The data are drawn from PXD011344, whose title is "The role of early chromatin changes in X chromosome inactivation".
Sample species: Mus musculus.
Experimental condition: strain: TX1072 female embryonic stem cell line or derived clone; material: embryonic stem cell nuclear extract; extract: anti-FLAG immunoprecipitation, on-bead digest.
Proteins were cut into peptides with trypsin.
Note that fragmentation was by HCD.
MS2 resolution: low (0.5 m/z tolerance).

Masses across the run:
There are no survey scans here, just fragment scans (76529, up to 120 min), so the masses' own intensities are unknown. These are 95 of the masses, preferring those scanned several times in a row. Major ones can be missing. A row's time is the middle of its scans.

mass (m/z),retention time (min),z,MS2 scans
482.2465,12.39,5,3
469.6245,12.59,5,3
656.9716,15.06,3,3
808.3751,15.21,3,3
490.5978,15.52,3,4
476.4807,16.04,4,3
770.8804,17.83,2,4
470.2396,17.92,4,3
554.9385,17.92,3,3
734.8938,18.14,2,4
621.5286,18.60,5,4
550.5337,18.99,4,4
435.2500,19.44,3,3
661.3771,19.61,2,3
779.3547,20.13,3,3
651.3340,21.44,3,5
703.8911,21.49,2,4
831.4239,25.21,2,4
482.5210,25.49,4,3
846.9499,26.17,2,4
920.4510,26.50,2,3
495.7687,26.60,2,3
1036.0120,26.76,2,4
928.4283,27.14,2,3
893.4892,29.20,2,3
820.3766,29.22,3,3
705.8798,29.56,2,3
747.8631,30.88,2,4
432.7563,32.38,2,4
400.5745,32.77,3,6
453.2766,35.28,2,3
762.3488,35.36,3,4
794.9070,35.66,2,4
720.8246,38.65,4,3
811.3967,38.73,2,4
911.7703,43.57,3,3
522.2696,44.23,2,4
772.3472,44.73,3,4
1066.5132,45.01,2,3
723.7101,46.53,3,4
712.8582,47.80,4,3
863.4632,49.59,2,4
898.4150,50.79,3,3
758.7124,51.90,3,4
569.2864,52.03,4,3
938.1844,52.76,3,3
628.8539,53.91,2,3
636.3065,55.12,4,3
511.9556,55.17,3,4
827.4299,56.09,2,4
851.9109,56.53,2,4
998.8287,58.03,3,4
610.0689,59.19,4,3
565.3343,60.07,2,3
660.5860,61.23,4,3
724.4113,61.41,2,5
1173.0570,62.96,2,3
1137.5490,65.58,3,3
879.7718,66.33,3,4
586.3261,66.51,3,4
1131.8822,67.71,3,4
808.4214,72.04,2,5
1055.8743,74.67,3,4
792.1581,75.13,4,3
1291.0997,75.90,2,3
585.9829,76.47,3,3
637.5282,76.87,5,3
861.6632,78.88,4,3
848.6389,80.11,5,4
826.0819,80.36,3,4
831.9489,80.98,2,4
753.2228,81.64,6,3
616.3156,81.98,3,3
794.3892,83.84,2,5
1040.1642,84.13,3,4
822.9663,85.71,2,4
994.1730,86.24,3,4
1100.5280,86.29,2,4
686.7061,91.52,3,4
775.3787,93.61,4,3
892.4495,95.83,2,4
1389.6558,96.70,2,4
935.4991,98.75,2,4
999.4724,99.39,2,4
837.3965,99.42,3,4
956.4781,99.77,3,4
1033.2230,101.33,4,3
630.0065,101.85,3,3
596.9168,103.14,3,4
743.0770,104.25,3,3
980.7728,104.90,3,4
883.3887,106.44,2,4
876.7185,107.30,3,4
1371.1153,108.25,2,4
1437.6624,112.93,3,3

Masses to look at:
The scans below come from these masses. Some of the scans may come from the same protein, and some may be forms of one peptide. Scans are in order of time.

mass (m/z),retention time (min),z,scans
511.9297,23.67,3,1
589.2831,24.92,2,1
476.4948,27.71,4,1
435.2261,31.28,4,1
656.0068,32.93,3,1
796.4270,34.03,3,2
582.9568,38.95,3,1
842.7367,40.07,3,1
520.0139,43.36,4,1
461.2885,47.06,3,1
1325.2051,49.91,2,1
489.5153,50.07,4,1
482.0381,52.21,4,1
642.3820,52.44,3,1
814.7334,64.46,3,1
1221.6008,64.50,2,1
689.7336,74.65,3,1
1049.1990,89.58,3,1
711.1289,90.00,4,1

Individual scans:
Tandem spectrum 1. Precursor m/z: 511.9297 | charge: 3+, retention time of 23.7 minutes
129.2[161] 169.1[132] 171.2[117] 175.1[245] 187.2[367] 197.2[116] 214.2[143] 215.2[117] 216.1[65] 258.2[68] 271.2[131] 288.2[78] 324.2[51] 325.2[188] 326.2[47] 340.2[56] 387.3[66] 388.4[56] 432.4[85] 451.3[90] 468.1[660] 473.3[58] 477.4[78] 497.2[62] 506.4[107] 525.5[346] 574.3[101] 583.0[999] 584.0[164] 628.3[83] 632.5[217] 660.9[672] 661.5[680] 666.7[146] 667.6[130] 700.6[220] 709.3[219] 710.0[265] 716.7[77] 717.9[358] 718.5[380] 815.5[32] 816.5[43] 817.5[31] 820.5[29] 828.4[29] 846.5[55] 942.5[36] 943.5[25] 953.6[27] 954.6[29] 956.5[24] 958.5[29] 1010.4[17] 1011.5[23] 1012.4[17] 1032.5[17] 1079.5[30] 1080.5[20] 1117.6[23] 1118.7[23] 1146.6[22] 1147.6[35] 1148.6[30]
Ion assignments: y1 +R (175.1), y7++ (432.4), y8++ +A (468.1), y9++ +D (525.5), y10++ +D (583.0), y11++ +V (632.5), y12++ +G (660.9), y13++ +N (717.9), b2 +VN (214.2), b3 +G (271.2), y7-NH3 (846.5), y10-H2O (1146.6), y10-NH3 (1147.6), b2-NH3 (197.2), y13-NH3++ or y13-H2O++ (709.3), y10-NH3 13C (1148.6)
First choice: VNGVDDAANFRTVR - 0.98
From: Unconventional myosin-Ib (Myo1b, P46735)

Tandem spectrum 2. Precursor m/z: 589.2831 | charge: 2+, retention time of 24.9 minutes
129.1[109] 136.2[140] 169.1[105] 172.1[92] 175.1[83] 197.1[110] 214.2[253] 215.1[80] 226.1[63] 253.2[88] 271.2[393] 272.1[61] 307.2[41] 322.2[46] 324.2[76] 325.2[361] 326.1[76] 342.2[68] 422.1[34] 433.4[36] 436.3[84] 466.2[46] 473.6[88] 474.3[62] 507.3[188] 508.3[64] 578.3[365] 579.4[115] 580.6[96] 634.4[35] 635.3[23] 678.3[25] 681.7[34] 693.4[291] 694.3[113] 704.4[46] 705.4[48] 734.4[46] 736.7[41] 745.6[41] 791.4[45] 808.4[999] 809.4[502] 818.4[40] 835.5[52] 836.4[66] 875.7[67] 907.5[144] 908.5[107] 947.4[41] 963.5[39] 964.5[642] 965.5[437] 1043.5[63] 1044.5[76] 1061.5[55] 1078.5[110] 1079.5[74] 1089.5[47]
Against scan 1, this peptide measures about 356.22 Da lighter. The peaks in common include scan 1's b2, b3 and y1.
Ion assignments: y1 +R (175.1), y2 +F (322.2), y3 +N (436.3), y4 +A (507.3), y5 +A (578.3), y6 +D (693.4), y7 +D (808.4), y8 +V (907.5), y9 +G (964.5), y10 +N (1078.5), b2 +VN (214.2), b3 +G (271.2), y7-NH3 (791.4), y9-NH3 (947.4), y10-NH3 (1061.5), b2-NH3 (197.1), b3-H2O (253.2), a4 (342.2), y4 13C (508.3), y5 13C (579.4), y6 13C (694.3), y7 13C (809.4), y8 13C (908.5), y9 13C (965.5), y10 13C (1079.5)
First choice: VNGVDDAANFR - 0.99
From: Unconventional myosin-Ib (Myo1b, P46735)

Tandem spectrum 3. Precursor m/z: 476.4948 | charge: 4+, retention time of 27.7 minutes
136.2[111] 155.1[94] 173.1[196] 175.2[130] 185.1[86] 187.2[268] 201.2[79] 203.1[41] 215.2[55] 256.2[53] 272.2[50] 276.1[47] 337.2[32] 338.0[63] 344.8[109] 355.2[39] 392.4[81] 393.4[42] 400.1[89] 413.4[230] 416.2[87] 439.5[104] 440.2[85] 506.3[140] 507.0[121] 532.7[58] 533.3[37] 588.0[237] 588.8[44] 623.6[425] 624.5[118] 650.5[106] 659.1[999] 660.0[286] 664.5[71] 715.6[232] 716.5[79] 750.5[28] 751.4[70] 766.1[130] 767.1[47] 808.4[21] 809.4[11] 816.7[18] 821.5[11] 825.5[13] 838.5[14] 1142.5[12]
Ion assignments: y1 +R (175.2), y6++ (344.8), y7 +H (825.5), y7++ (413.4), y8++ +W (506.3), y8+++ (338.0), y9++ +Y (588.0), y9+++ (392.4), y10++ +A (623.6), y10+++ (416.2), y11++ +A (659.1), y11+++ (439.5), y12++ +I (715.6), y13++ +T (766.1), b2 +EA (201.2), b3 +A (272.2), b4++ +T (187.2), b14++ (751.4), y7-NH3 (808.4), b4-H2O (355.2), a2 (173.1), imm Y (136.2), y7-NH3 13C (809.4)
First choice: EAATTIAAYWHGTQARR - 0.99
From: Unconventional myosin-Ib (Myo1b, P46735)

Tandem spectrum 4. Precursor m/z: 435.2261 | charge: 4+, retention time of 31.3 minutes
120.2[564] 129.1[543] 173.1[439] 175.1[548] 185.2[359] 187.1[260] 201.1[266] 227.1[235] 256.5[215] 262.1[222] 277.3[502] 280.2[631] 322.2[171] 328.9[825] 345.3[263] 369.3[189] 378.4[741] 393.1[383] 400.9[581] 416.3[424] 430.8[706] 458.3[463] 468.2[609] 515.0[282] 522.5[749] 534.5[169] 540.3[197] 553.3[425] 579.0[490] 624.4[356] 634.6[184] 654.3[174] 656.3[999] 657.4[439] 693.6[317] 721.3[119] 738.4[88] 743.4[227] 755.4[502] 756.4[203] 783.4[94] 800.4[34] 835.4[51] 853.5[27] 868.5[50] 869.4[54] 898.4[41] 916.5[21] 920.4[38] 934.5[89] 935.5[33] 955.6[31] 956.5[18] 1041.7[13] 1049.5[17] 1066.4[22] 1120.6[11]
Ion assignments: y1 +R (175.1), y3 +QI (416.3), y4 +H (553.3), y4++ (277.3), y5 +C (656.3), y5++ (328.9), y6 +V (755.4), y6++ (378.4), y7 +L (868.5), y8 +S (955.6), b3 +AAH (280.2), b4 +I (393.1), b5 +F (540.3), b6 +N (654.3), b7 +E (783.4), y6-NH3 (738.4), b3-H2O (262.1), b8-NH3 (853.5), y12-NH3++ or y12-H2O++ (721.3), prec-H2O++++ (430.8), imm F (120.2), y5 13C (657.4), y6 13C (756.4), y8 13C (956.5)
First choice: AAHIFNESLVCHQIR - 0.99
From: Unconventional myosin-Ib (Myo1b, P46735)

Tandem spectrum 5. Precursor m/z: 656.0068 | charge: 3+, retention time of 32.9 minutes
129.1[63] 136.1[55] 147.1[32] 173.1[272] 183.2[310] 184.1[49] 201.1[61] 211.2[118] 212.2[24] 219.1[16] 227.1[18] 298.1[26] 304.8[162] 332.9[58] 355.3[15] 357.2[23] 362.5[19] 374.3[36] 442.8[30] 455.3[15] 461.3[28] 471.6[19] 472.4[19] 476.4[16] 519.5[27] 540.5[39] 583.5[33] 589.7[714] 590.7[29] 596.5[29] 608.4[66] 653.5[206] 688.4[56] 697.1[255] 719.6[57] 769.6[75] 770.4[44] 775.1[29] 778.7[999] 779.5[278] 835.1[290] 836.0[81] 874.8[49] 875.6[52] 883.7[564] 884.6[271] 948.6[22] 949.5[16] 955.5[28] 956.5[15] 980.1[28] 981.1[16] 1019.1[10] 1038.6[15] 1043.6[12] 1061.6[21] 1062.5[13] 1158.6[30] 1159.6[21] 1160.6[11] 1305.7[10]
Ion assignments: y4 (608.4), y4++ (304.8), y8++ (540.5), y10 +PE (1305.7), y10++ (653.5), y11++ +S (697.1), y12++ +Y (778.7), y12+++ (519.5), y13++ +I (835.1), y14++ +P (883.7), y14+++ (589.7), b2 +SL (201.1), b3 +P (298.1), y8-H2O (1061.6), b2-H2O (183.2), a2 (173.1), imm Y (136.1), y8-H2O 13C (1062.5)
First choice: SLPIYSPEKVEDYRNR - 0.99
From: Unconventional myosin-Ib (Myo1b, P46735)

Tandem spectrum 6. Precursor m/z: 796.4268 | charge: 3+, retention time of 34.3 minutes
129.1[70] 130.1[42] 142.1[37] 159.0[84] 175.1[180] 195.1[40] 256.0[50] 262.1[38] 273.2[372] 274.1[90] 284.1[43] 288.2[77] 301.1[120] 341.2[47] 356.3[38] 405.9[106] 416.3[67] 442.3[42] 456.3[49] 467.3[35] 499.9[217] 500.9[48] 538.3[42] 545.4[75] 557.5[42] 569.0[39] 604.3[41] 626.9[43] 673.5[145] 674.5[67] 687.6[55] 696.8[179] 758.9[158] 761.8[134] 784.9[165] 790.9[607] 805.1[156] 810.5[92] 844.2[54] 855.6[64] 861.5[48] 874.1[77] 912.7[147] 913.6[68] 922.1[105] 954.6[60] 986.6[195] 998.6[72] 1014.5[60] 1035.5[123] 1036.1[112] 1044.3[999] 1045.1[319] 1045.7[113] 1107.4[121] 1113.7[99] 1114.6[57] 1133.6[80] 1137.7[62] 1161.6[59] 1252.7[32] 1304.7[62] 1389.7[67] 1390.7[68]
Ion assignments: y1 +R (175.1), y3 +LK (416.3), y4 +E (545.4), y5 +K (673.5), y6 +H (810.5), y6++ (405.9), y7++ +T (456.3), y8 +S (998.6), y8++ (499.9), y9 +D (1113.7), y9++ (557.5), y11++ +FL (687.6), y14++ +PYL (874.1), y17++ +PSR (1044.3), y17+++ (696.8), b2 +NW (301.1), b8 (1014.5), b9 +F (1161.6), b11 +LD (1389.7), b15++ (922.1), b18++ +ELK (1107.4), b2-NH3 (284.1), b4-H2O (467.3), a2 (273.2), a9 (1133.6), b16++ or y16-H2O++ (986.6), imm W (159.0), y5 13C (674.5), y9 13C (1114.6), b11 13C (1390.7)
First choice: NWPSRPYLFLDSTHKELKR - 0.99
From: Unconventional myosin-Ib (Myo1b, P46735)

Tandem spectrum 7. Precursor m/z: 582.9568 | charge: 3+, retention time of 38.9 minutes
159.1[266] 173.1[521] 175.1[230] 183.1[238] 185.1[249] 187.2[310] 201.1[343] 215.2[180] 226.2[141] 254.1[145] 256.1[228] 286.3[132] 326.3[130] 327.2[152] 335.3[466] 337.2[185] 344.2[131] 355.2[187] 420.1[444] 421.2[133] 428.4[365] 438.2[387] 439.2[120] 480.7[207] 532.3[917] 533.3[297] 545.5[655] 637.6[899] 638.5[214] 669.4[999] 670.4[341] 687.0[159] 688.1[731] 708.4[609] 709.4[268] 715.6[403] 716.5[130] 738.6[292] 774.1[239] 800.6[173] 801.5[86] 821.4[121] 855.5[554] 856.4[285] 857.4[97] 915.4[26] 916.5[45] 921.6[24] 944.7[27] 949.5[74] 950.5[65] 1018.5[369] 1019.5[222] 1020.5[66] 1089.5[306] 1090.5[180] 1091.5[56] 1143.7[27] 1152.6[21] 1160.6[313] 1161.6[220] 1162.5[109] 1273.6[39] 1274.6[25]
Relative to scan 3, this peptide measures about 156.10 Da lighter. Recurring here: that scan's b2 and y1. Shifted by that mass, divided by the ion's charge: that scan's y7 to 669.4 (y6 here), y7++ to 335.3 (y6++ here), y8++ to 428.4 (y7++ here), y10++ to 545.5 (y9++ here), y12++ to 637.6 (y11++ here).
Ion assignments: y1 +R (175.1), y5 (532.3), y6 +H (669.4), y6++ (335.3), y7 +W (855.5), y7++ (428.4), y8 +Y (1018.5), y9 +A (1089.5), y9++ (545.5), y10 +A (1160.6), y11 +I (1273.6), y11++ (637.6), y12++ +T (688.1), y13++ +T (738.6), y14++ +A (774.1), b2 +EA (201.1), y10-NH3 (1143.7), y15-H2O++ (800.6), b2-H2O (183.1), b3-H2O (254.1), b4-H2O (355.2), a2 (173.1), imm W (159.1), y5 13C (533.3), y6 13C (670.4), y7 13C (856.4), y8 13C (1019.5), y9 13C (1090.5), y10 13C (1161.6), y11 13C (1274.6)
First choice: EAATTIAAYWHGTQAR - 0.99
From: Unconventional myosin-Ib (Myo1b, P46735)

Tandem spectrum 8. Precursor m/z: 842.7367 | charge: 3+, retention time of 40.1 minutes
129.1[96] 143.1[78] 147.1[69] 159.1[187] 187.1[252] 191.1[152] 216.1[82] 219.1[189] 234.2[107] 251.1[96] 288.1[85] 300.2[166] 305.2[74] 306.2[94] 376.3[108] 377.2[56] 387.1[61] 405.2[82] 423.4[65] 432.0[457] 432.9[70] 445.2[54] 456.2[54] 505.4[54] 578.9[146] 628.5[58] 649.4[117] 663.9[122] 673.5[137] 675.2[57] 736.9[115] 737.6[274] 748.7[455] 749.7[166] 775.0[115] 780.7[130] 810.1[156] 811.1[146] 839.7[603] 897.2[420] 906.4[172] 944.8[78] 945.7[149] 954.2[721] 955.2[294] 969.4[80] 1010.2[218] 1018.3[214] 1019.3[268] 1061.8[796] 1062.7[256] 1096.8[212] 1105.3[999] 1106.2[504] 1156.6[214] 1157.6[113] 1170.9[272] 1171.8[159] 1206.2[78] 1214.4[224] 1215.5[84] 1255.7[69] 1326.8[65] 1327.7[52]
Ion assignments: y1 +K (147.1), y2 +S (234.2), y3 +A (305.2), y4 +A (376.3), y5 +E (505.4), y7 +GS (649.4), y9 +KE (906.4), y11 +HL (1156.6), y11++ (578.9), y12 +V (1255.7), y12++ (628.5), y13 +A (1326.8), y13++ (663.9), y14++ +F (737.6), y16++ +GF (839.7), y17++ +D (897.2), y18++ +N (954.2), y19++ +Q (1018.3), y20++ +S (1061.8), y21++ +S (1105.3), y22++ +M (1170.9), y22+++ (780.7), y23++ +S (1214.4), b2 +VS (187.1), b4 +MS (405.2), y1-H2O (129.1), y2-H2O (216.1), b3-H2O (300.2), b4-H2O (387.1), a2 (159.1), y11 13C (1157.6), y13 13C (1327.7)
First choice: VSMSSQNDGFFAVHLKEGSEAASK - 0.99
From: Unconventional myosin-Ib (Myo1b, P46735)

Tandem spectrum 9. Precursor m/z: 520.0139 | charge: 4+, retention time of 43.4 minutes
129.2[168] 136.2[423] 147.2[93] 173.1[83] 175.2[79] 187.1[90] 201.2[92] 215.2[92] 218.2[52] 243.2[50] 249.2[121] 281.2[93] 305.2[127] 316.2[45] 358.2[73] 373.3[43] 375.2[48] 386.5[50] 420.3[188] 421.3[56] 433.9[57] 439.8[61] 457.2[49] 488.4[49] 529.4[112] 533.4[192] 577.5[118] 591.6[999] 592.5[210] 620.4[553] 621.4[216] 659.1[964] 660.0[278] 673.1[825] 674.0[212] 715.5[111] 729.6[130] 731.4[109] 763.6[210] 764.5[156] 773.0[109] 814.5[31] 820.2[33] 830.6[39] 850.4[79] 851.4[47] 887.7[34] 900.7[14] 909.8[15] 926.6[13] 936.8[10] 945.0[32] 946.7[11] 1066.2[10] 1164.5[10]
Ion assignments: y1 +K (147.2), y2 +A (218.2), y3 +S (305.2), y4 +D (420.3), y5 +L (533.4), y6 +S (620.4), b2 +LE (243.2), b9++ (591.6), b10++ +Y (673.1), b11++ +L (729.6), b12++ +S (773.0), y1-H2O (129.2), y2-NH3 (201.2), y7-H2O (715.5), y8-H2O++ (439.8), b6-NH3 (731.4), a2 (215.2), imm Y (136.2), y4 13C (421.3), y6 13C (621.4)
First choice: LERDFSRYNYLSLDSAK - 0.99
From: Unconventional myosin-Ib (Myo1b, P46735)

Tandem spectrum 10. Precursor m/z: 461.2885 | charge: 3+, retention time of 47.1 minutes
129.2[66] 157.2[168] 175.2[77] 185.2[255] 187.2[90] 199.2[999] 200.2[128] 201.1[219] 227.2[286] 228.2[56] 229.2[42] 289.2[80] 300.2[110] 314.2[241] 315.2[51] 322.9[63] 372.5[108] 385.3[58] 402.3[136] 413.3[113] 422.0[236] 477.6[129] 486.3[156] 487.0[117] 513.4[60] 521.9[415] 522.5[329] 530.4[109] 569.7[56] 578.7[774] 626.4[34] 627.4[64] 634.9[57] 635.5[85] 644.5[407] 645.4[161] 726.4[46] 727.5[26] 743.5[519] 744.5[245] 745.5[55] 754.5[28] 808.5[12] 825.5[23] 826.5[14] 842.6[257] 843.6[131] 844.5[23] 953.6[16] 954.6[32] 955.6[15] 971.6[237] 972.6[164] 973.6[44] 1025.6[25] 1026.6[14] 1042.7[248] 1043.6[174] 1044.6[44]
Ion assignments: y1 +R (175.2), y2 +N (289.2), y3 +I (402.3), y4 +K (530.4), y5 +N (644.5), y5++ (322.9), y6 +V (743.5), y6++ (372.5), y7 +V (842.6), y7++ (422.0), y8 +E (971.6), y8++ (486.3), y9 +A (1042.7), y9++ (521.9), y10++ +I (578.7), y11++ +I (634.9), b2 +II (227.2), y1-H2O (157.2), y3-NH3 (385.3), y5-NH3 (627.4), y6-NH3 (726.4), y7-NH3 (825.5), y8-NH3 (954.6), y8-H2O++ (477.6), a2 (199.2), y5 13C (645.4), y6-NH3 13C (727.5), y6 13C (744.5), y7-NH3 13C (826.5), y7 13C (843.6), y8-NH3 13C (955.6), y8 13C (972.6), y9 13C (1043.6)
First choice: IIIAEVVNKINR - 0.99
From: Unconventional myosin-Ib (Myo1b, P46735)

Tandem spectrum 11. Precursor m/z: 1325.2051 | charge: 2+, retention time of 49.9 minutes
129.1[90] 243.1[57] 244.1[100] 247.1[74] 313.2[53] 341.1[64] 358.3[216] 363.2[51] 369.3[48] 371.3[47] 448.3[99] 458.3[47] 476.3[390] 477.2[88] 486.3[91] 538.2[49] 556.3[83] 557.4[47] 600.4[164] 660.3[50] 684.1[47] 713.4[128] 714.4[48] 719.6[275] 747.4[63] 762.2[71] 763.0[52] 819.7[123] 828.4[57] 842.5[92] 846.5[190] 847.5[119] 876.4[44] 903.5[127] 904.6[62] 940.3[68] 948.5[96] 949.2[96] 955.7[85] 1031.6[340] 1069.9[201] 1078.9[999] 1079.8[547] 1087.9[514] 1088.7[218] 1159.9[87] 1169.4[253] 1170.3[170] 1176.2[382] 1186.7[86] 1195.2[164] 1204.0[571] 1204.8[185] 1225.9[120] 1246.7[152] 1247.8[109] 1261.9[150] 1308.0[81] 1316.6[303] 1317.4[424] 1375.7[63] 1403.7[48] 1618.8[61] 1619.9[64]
Ion assignments: y2 +PK (244.1), y3 +N (358.3), y4 +K (486.3), y5 +N (600.4), y6 +I (713.4), y7 +E (842.5), y8 +L (955.7), y11 +GAY (1246.7), y14 +PFQ (1618.8), y20++ (1087.9), y21++ +Y (1169.4), y22++ +L (1225.9), b3 +KAL (313.2), b4 +Y (476.3), b6 +PS (660.3), b7 +S (747.4), b8 +V (846.5), b9 +G (903.5), b10 +Q (1031.6), b13 +PFQ (1403.7), b22++ (1204.0), y1-H2O (129.1), y3-NH3 (341.1), y20-H2O++ (1078.9), b4-H2O (458.3), b5-NH3 (556.3), b8-H2O (828.4), a4 (448.3), a13 (1375.7), prec-H2O++ (1316.6), b4 13C (477.2), y6 13C (714.4), b8 13C (847.5), b9 13C (904.6), y11 13C (1247.8), y14 13C (1619.9)
First choice: KALYPSSVGQPFQGAYLEINKNPK - 0.99
From: Unconventional myosin-Ib (Myo1b, P46735)

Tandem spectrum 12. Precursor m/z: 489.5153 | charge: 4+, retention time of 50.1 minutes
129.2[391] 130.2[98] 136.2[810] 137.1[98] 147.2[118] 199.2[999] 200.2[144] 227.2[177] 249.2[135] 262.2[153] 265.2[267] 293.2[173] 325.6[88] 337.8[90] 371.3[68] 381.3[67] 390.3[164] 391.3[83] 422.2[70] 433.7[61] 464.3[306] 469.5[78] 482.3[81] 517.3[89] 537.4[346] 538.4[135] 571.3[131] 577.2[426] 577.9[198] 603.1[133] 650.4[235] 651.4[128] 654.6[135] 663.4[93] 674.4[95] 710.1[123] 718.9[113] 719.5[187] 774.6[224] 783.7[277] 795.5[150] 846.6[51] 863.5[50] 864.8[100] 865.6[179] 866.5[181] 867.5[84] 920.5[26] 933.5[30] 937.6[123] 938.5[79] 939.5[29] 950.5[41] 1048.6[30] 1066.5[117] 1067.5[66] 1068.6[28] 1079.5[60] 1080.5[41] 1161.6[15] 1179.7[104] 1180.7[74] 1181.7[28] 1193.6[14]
Ion assignments: y1 +K (147.2), y2 +D (262.2), y4 +FK (537.4), y5 +L (650.4), y7 +SE (866.5), y7++ (433.7), y8 +A (937.6), y8++ (469.5), y9 +E (1066.5), y10 +L (1179.7), y11++ +K (654.6), y12++ +E (718.9), y14++ +YE (864.8), y14+++ (577.2), b2 +LI (227.2), y1-H2O (129.2), y8-NH3 (920.5), y9-H2O (1048.6), a2 (199.2), y3 or b3 (390.3), b12++ or y12-H2O++ (710.1), b13-H2O++ or y13-H2O++ (774.6), y13++ or b13++ (783.7), imm Y (136.2), y4 13C (538.4), y5 13C (651.4), y7 13C (867.5), y8 13C (938.5), y9 13C (1067.5), y10 13C (1180.7)
First choice: LIYEEKLEASELFKDK - 0.99
From: Unconventional myosin-Ib (Myo1b, P46735)

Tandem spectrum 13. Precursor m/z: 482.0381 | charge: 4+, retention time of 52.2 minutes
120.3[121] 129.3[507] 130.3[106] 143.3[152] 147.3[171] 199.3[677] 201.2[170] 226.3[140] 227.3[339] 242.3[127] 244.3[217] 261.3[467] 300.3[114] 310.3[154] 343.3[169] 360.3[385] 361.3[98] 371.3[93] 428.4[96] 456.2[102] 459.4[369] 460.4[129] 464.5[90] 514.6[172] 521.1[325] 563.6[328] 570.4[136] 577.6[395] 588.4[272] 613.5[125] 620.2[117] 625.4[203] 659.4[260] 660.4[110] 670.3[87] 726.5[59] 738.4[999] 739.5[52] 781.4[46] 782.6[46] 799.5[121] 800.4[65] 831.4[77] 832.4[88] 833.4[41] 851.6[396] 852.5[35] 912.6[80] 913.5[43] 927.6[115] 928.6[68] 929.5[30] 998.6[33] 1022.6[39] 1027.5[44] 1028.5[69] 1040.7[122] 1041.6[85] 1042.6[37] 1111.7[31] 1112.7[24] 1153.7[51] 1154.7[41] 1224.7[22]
Ion assignments: y1 +K (147.3), y2 +N (261.3), y3 +V (360.3), y4 +V (459.4), y5 +E (588.4), y6 +A (659.4), y9 +III (998.6), y10++ +K (563.6), b2 +LK (242.3), b4 +DA (428.4), b6 +IE (670.3), b7 +E (799.5), b8 +K (927.6), b8++ (464.5), b8+++ (310.3), b9 +I (1040.7), b9++ (521.1), b10 +I (1153.7), b10++ (577.6), y1-H2O (129.3), y2-NH3 (244.3), y3-NH3 (343.3), y5-H2O (570.4), b7-H2O (781.4), b9-H2O (1022.6), y3 13C (361.3), y4 13C (460.4), y6 13C (660.4), b7 13C (800.4), b8 13C (928.6), b9 13C (1041.6), b10 13C (1154.7)
First choice: LKDAIEEKIIIAEVVNK - 0.99
From: Unconventional myosin-Ib (Myo1b, P46735)

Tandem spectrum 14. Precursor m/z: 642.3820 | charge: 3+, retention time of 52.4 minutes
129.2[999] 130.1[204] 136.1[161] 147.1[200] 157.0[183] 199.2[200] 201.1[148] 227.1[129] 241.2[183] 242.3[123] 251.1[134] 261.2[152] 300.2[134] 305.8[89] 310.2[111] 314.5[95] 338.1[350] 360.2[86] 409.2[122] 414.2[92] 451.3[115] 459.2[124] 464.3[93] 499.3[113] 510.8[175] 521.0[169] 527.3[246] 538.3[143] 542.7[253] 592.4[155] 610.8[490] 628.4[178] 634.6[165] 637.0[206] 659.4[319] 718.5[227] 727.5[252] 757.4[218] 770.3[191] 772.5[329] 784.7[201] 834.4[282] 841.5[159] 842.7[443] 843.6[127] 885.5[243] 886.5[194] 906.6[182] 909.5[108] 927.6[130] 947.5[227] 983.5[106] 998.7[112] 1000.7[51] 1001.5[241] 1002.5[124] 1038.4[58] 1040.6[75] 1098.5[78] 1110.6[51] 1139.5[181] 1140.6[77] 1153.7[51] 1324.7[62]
Same neutral mass as scan 13, at another charge and at about the same time. Shared peaks include that scan's b9++, b10, y1, y2, y3, y4, y6 and y9.
Ion assignments: y1 +K (147.1), y2 +N (261.2), y3 +V (360.2), y4 +V (459.2), y6 +AE (659.4), y7 +I (772.5), y8 +I (885.5), y9 +I (998.7), y11++ +EK (628.4), y15++ (842.7), y16++ +K (906.6), b8 (927.6), b8++ (464.3), b8+++ (310.2), b9 +I (1040.6), b9++ (521.0), b10 +I (1153.7), y1-H2O (129.2), b8-H2O (909.5)
First choice: LKDAIEEKIIIAEVVNK - 0.99
From: Unconventional myosin-Ib (Myo1b, P46735)

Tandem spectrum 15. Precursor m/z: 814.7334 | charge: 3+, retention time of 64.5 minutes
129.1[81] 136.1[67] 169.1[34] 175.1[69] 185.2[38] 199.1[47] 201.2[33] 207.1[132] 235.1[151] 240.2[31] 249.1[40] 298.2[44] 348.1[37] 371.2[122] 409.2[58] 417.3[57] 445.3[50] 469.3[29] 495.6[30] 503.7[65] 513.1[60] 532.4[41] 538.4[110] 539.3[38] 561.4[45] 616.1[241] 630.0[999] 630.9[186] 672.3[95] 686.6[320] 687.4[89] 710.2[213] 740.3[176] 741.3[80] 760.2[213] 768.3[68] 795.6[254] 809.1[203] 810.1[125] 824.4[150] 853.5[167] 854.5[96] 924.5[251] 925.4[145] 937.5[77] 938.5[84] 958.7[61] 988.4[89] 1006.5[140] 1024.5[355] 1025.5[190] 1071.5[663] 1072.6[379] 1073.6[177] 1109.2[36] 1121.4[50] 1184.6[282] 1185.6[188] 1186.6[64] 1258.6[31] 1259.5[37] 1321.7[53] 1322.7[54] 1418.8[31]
Ion assignments: y1 +R (175.1), y3 +AY (409.2), y4 +E (538.4), y6 +SD (740.3), y7 +L (853.5), y8 +A (924.5), y9 +F (1071.5), y10 +I (1184.6), y11 +H (1321.7), y12 +P (1418.8), y12++ (710.2), b4 (532.4), b6 +YE (824.4), b7 +L (937.5), b7++ (469.3), b8 +S (1024.5), b9++ +P (561.4), b10 +H (1258.6), b10++ (630.0), b11++ +I (686.6), b12++ +F (760.2), b13++ +A (795.6), b8-H2O (1006.5), prec-H2O+++ (809.1), imm Y (136.1), y4 13C (539.3), y6 13C (741.3), y7 13C (854.5), y8 13C (925.4), b8 13C (1025.5), y9 13C (1072.6), y10 13C (1185.6), y11 13C (1322.7)
First choice: NRNFYELSPHIFALSDEAYR - 0.99
From: Unconventional myosin-Ib (Myo1b, P46735)

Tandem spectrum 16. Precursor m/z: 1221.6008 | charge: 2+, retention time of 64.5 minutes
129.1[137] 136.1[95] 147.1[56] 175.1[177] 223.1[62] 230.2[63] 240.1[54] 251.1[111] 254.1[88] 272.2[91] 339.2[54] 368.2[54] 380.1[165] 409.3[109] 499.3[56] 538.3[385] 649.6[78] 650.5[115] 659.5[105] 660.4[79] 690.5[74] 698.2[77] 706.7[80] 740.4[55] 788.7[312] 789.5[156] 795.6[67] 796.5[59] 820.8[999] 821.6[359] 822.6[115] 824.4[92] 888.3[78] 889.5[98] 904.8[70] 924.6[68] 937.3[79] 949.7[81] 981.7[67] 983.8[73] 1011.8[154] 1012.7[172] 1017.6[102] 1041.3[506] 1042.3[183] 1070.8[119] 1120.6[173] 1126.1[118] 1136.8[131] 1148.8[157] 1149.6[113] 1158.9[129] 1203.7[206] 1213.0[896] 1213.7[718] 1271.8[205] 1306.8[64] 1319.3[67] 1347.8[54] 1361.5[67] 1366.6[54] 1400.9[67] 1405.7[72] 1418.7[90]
The same neutral mass as scan 15, at another charge and at about the same time. The peaks in common include that scan's b7, b13++, y1, y3, y4, y6, y8 and y12.
Ion assignments: y1 +R (175.1), y3 +AY (409.3), y4 +E (538.3), y6 +SD (740.4), y8 +AL (924.6), y12 (1418.7), b6 (824.4), b7 +L (937.3), b13++ (795.6), b17++ (1017.6), y12-H2O (1400.9), b2-NH3 (254.1), b3-NH3 (368.2), prec-H2O++ (1213.0), imm Y (136.1)
First choice: NRNFYELSPHIFALSDEAYR - 0.90
From: Unconventional myosin-Ib (Myo1b, P46735)

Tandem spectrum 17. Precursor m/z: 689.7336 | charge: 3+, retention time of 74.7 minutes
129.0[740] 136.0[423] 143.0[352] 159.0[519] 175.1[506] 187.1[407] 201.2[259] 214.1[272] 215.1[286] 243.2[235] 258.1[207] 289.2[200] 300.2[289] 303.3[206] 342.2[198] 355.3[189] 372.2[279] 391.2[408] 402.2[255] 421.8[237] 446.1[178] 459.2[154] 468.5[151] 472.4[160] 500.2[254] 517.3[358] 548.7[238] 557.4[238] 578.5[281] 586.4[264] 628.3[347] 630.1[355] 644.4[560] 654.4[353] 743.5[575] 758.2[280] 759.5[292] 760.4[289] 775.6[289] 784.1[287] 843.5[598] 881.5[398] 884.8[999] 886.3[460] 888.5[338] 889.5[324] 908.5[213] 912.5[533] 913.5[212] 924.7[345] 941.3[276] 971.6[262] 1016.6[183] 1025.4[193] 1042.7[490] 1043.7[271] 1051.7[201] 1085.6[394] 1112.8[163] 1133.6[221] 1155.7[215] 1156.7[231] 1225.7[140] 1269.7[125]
Against scan 10, this peptide measures about 685.34 Da heavier. Shared peaks include scan 10's y3, y5, y6, y6++, y7++, y8, y9 and y10++. Shifted by that mass: scan 10's b2 to 912.5 (b8 here).
Ion assignments: y1 +R (175.1), y2 +N (289.2), y3 +I (402.2), y5 +NK (644.4), y6 +V (743.5), y6++ (372.2), y7++ +V (421.8), y8 +E (971.6), y9 +A (1042.7), y10 +I (1155.7), y10++ (578.5), y15++ (884.8), y16++ +I (941.3), b2 +DA (187.1), b3 +I (300.2), b4++ +E (215.1), b8 (912.5), b10++ +IA (548.7), b11 +E (1225.7), a2 (159.0), b8 13C (913.5), y9 13C (1043.7)
First choice: DAIEEKIIIAEVVNKINR - 0.99
From: Unconventional myosin-Ib (Myo1b, P46735)

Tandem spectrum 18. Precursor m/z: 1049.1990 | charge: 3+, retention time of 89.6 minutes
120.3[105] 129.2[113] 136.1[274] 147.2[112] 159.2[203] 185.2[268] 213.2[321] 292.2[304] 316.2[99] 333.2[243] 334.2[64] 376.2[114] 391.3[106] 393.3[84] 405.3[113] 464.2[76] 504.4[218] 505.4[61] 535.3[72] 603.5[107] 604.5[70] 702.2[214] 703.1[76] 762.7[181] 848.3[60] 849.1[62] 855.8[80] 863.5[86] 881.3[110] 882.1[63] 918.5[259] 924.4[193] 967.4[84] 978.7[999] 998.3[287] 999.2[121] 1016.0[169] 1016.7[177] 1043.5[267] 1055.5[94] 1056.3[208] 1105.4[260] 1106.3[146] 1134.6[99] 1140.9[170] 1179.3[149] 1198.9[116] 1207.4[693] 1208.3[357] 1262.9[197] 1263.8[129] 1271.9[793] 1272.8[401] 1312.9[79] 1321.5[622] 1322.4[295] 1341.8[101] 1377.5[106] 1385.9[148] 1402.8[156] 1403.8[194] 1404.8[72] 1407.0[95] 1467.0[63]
Ion assignments: y1 +K (147.2), y2 +W (333.2), y3 +M (464.2), y4 +A (535.3), y7 +LSQ (863.5), y8 +D (978.7), y9 +R (1134.6), y12++ +LLY (762.7), y17++ (1056.3), y19++ +FV (1179.3), y20++ +G (1207.4), y21++ +E (1271.9), y22++ +V (1321.5), y23++ +Q (1385.9), y23+++ (924.4), y24++ +Y (1467.0), b2 +VL (213.2), b3 +Y (376.2), b4 +Q (504.4), b5 +V (603.5), b23++ (1341.8), y1-H2O (129.2), y2-NH3 (316.2), y22-H2O++ (1312.9), a2 (185.2), b8-H2O or y23-H2O+++ (918.5), b20++ or y20-H2O++ (1198.9), prec-H2O+++ (1043.5), imm F (120.3), imm Y (136.1), imm W (159.2), b4 13C (505.4)
First choice: VLYQVEGFVDKN[Deamidated]NDLLYRDLSQAMWK - 0.40; alternatively VLYQVEGFVDKNN[Deamidated]DLLYRDLSQAMWK - 0.35; alternatively VLYQVEGFVDKNNDLLYRDLSQAMWK with an M+1 precursor - 0.10
From: Unconventional myosin-Ib (Myo1b, P46735)

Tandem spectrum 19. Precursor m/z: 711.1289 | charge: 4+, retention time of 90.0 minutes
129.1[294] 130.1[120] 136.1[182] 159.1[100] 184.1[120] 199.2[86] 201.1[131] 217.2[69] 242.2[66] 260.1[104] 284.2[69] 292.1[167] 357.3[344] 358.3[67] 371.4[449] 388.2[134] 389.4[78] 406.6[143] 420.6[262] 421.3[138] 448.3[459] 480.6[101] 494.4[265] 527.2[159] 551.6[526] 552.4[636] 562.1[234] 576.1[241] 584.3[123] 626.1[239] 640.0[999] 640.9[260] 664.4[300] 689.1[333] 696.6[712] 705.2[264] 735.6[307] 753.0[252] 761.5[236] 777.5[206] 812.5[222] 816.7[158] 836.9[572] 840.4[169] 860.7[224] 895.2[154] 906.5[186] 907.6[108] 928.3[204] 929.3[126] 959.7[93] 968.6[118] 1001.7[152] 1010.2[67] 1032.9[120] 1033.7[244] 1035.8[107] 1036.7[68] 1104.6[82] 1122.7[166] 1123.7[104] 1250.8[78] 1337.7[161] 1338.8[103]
Ion assignments: y2 +LK (260.1), y3 +K (388.2), y4 +Y (551.6), y5 +L (664.4), y6 +L (777.5), y7 +E (906.5), y8 +E (1035.8), y9 +S (1122.7), y9++ (562.1), y11 +GA (1250.8), y11++ (626.1), y12 +S (1337.7), y16++ (928.3), y17++ +F (1001.7), b6++ (371.4), b7 +V (840.4), b7++ (420.6), b8++ +F (494.4), b9++ +Y (576.1), b10++ +Q (640.0), b11++ +L (696.6), b12++ +L (753.0), b15++ +SGA (860.7), b17++ +SE (968.6), b18++ +E (1032.9), b18+++ (689.1), y1-H2O (129.1), y2-H2O (242.2), y9-H2O (1104.6), b16-H2O++ (895.2), a2 (159.1), imm Y (136.1), y7 13C (907.6), y8 13C (1036.7), y9 13C (1123.7), y12 13C (1338.8)
First choice: GERNFHVFYQLLSGASEELLYKLK - 0.99
From: Unconventional myosin-Ib (Myo1b, P46735)

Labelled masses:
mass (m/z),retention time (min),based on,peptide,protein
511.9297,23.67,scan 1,VNGVDDAANFRTVR,Myo1b
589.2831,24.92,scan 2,VNGVDDAANFR,Myo1b
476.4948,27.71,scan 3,EAATTIAAYWHGTQARR,Myo1b
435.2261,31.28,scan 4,AAHIFNESLVCHQIR,Myo1b
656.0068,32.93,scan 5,SLPIYSPEKVEDYRNR,Myo1b
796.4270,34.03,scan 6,NWPSRPYLFLDSTHKELKR,Myo1b
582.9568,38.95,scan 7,EAATTIAAYWHGTQAR,Myo1b
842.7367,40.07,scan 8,VSMSSQNDGFFAVHLKEGSEAASK,Myo1b
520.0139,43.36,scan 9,LERDFSRYNYLSLDSAK,Myo1b
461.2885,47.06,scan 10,IIIAEVVNKINR,Myo1b
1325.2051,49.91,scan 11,KALYPSSVGQPFQGAYLEINKNPK,Myo1b
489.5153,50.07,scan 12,LIYEEKLEASELFKDK,Myo1b
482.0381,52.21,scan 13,LKDAIEEKIIIAEVVNK,Myo1b
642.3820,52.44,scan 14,LKDAIEEKIIIAEVVNK,Myo1b
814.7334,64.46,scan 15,NRNFYELSPHIFALSDEAYR,Myo1b
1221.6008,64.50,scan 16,NRNFYELSPHIFALSDEAYR,Myo1b
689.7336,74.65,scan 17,DAIEEKIIIAEVVNKINR,Myo1b
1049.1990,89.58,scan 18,VLYQVEGFVDKN[Deamidated]NDLLYRDLSQAMWK (modification uncertain),Myo1b
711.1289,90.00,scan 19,GERNFHVFYQLLSGASEELLYKLK,Myo1b

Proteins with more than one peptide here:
- Scans 1, 2, 3, 4, 5, 6, 7, 8, 9, 10, 11, 12, 13, 14, 15, 16, 17, 18 and 19: 17 peptides of Unconventional myosin-Ib (Myo1b, P46735). These scans cover residues 60-93, 201-255, 519-544, 603-617, 781-797, 869-887, 907-946, 950-969 and 1008-1031 of its 1107 residues.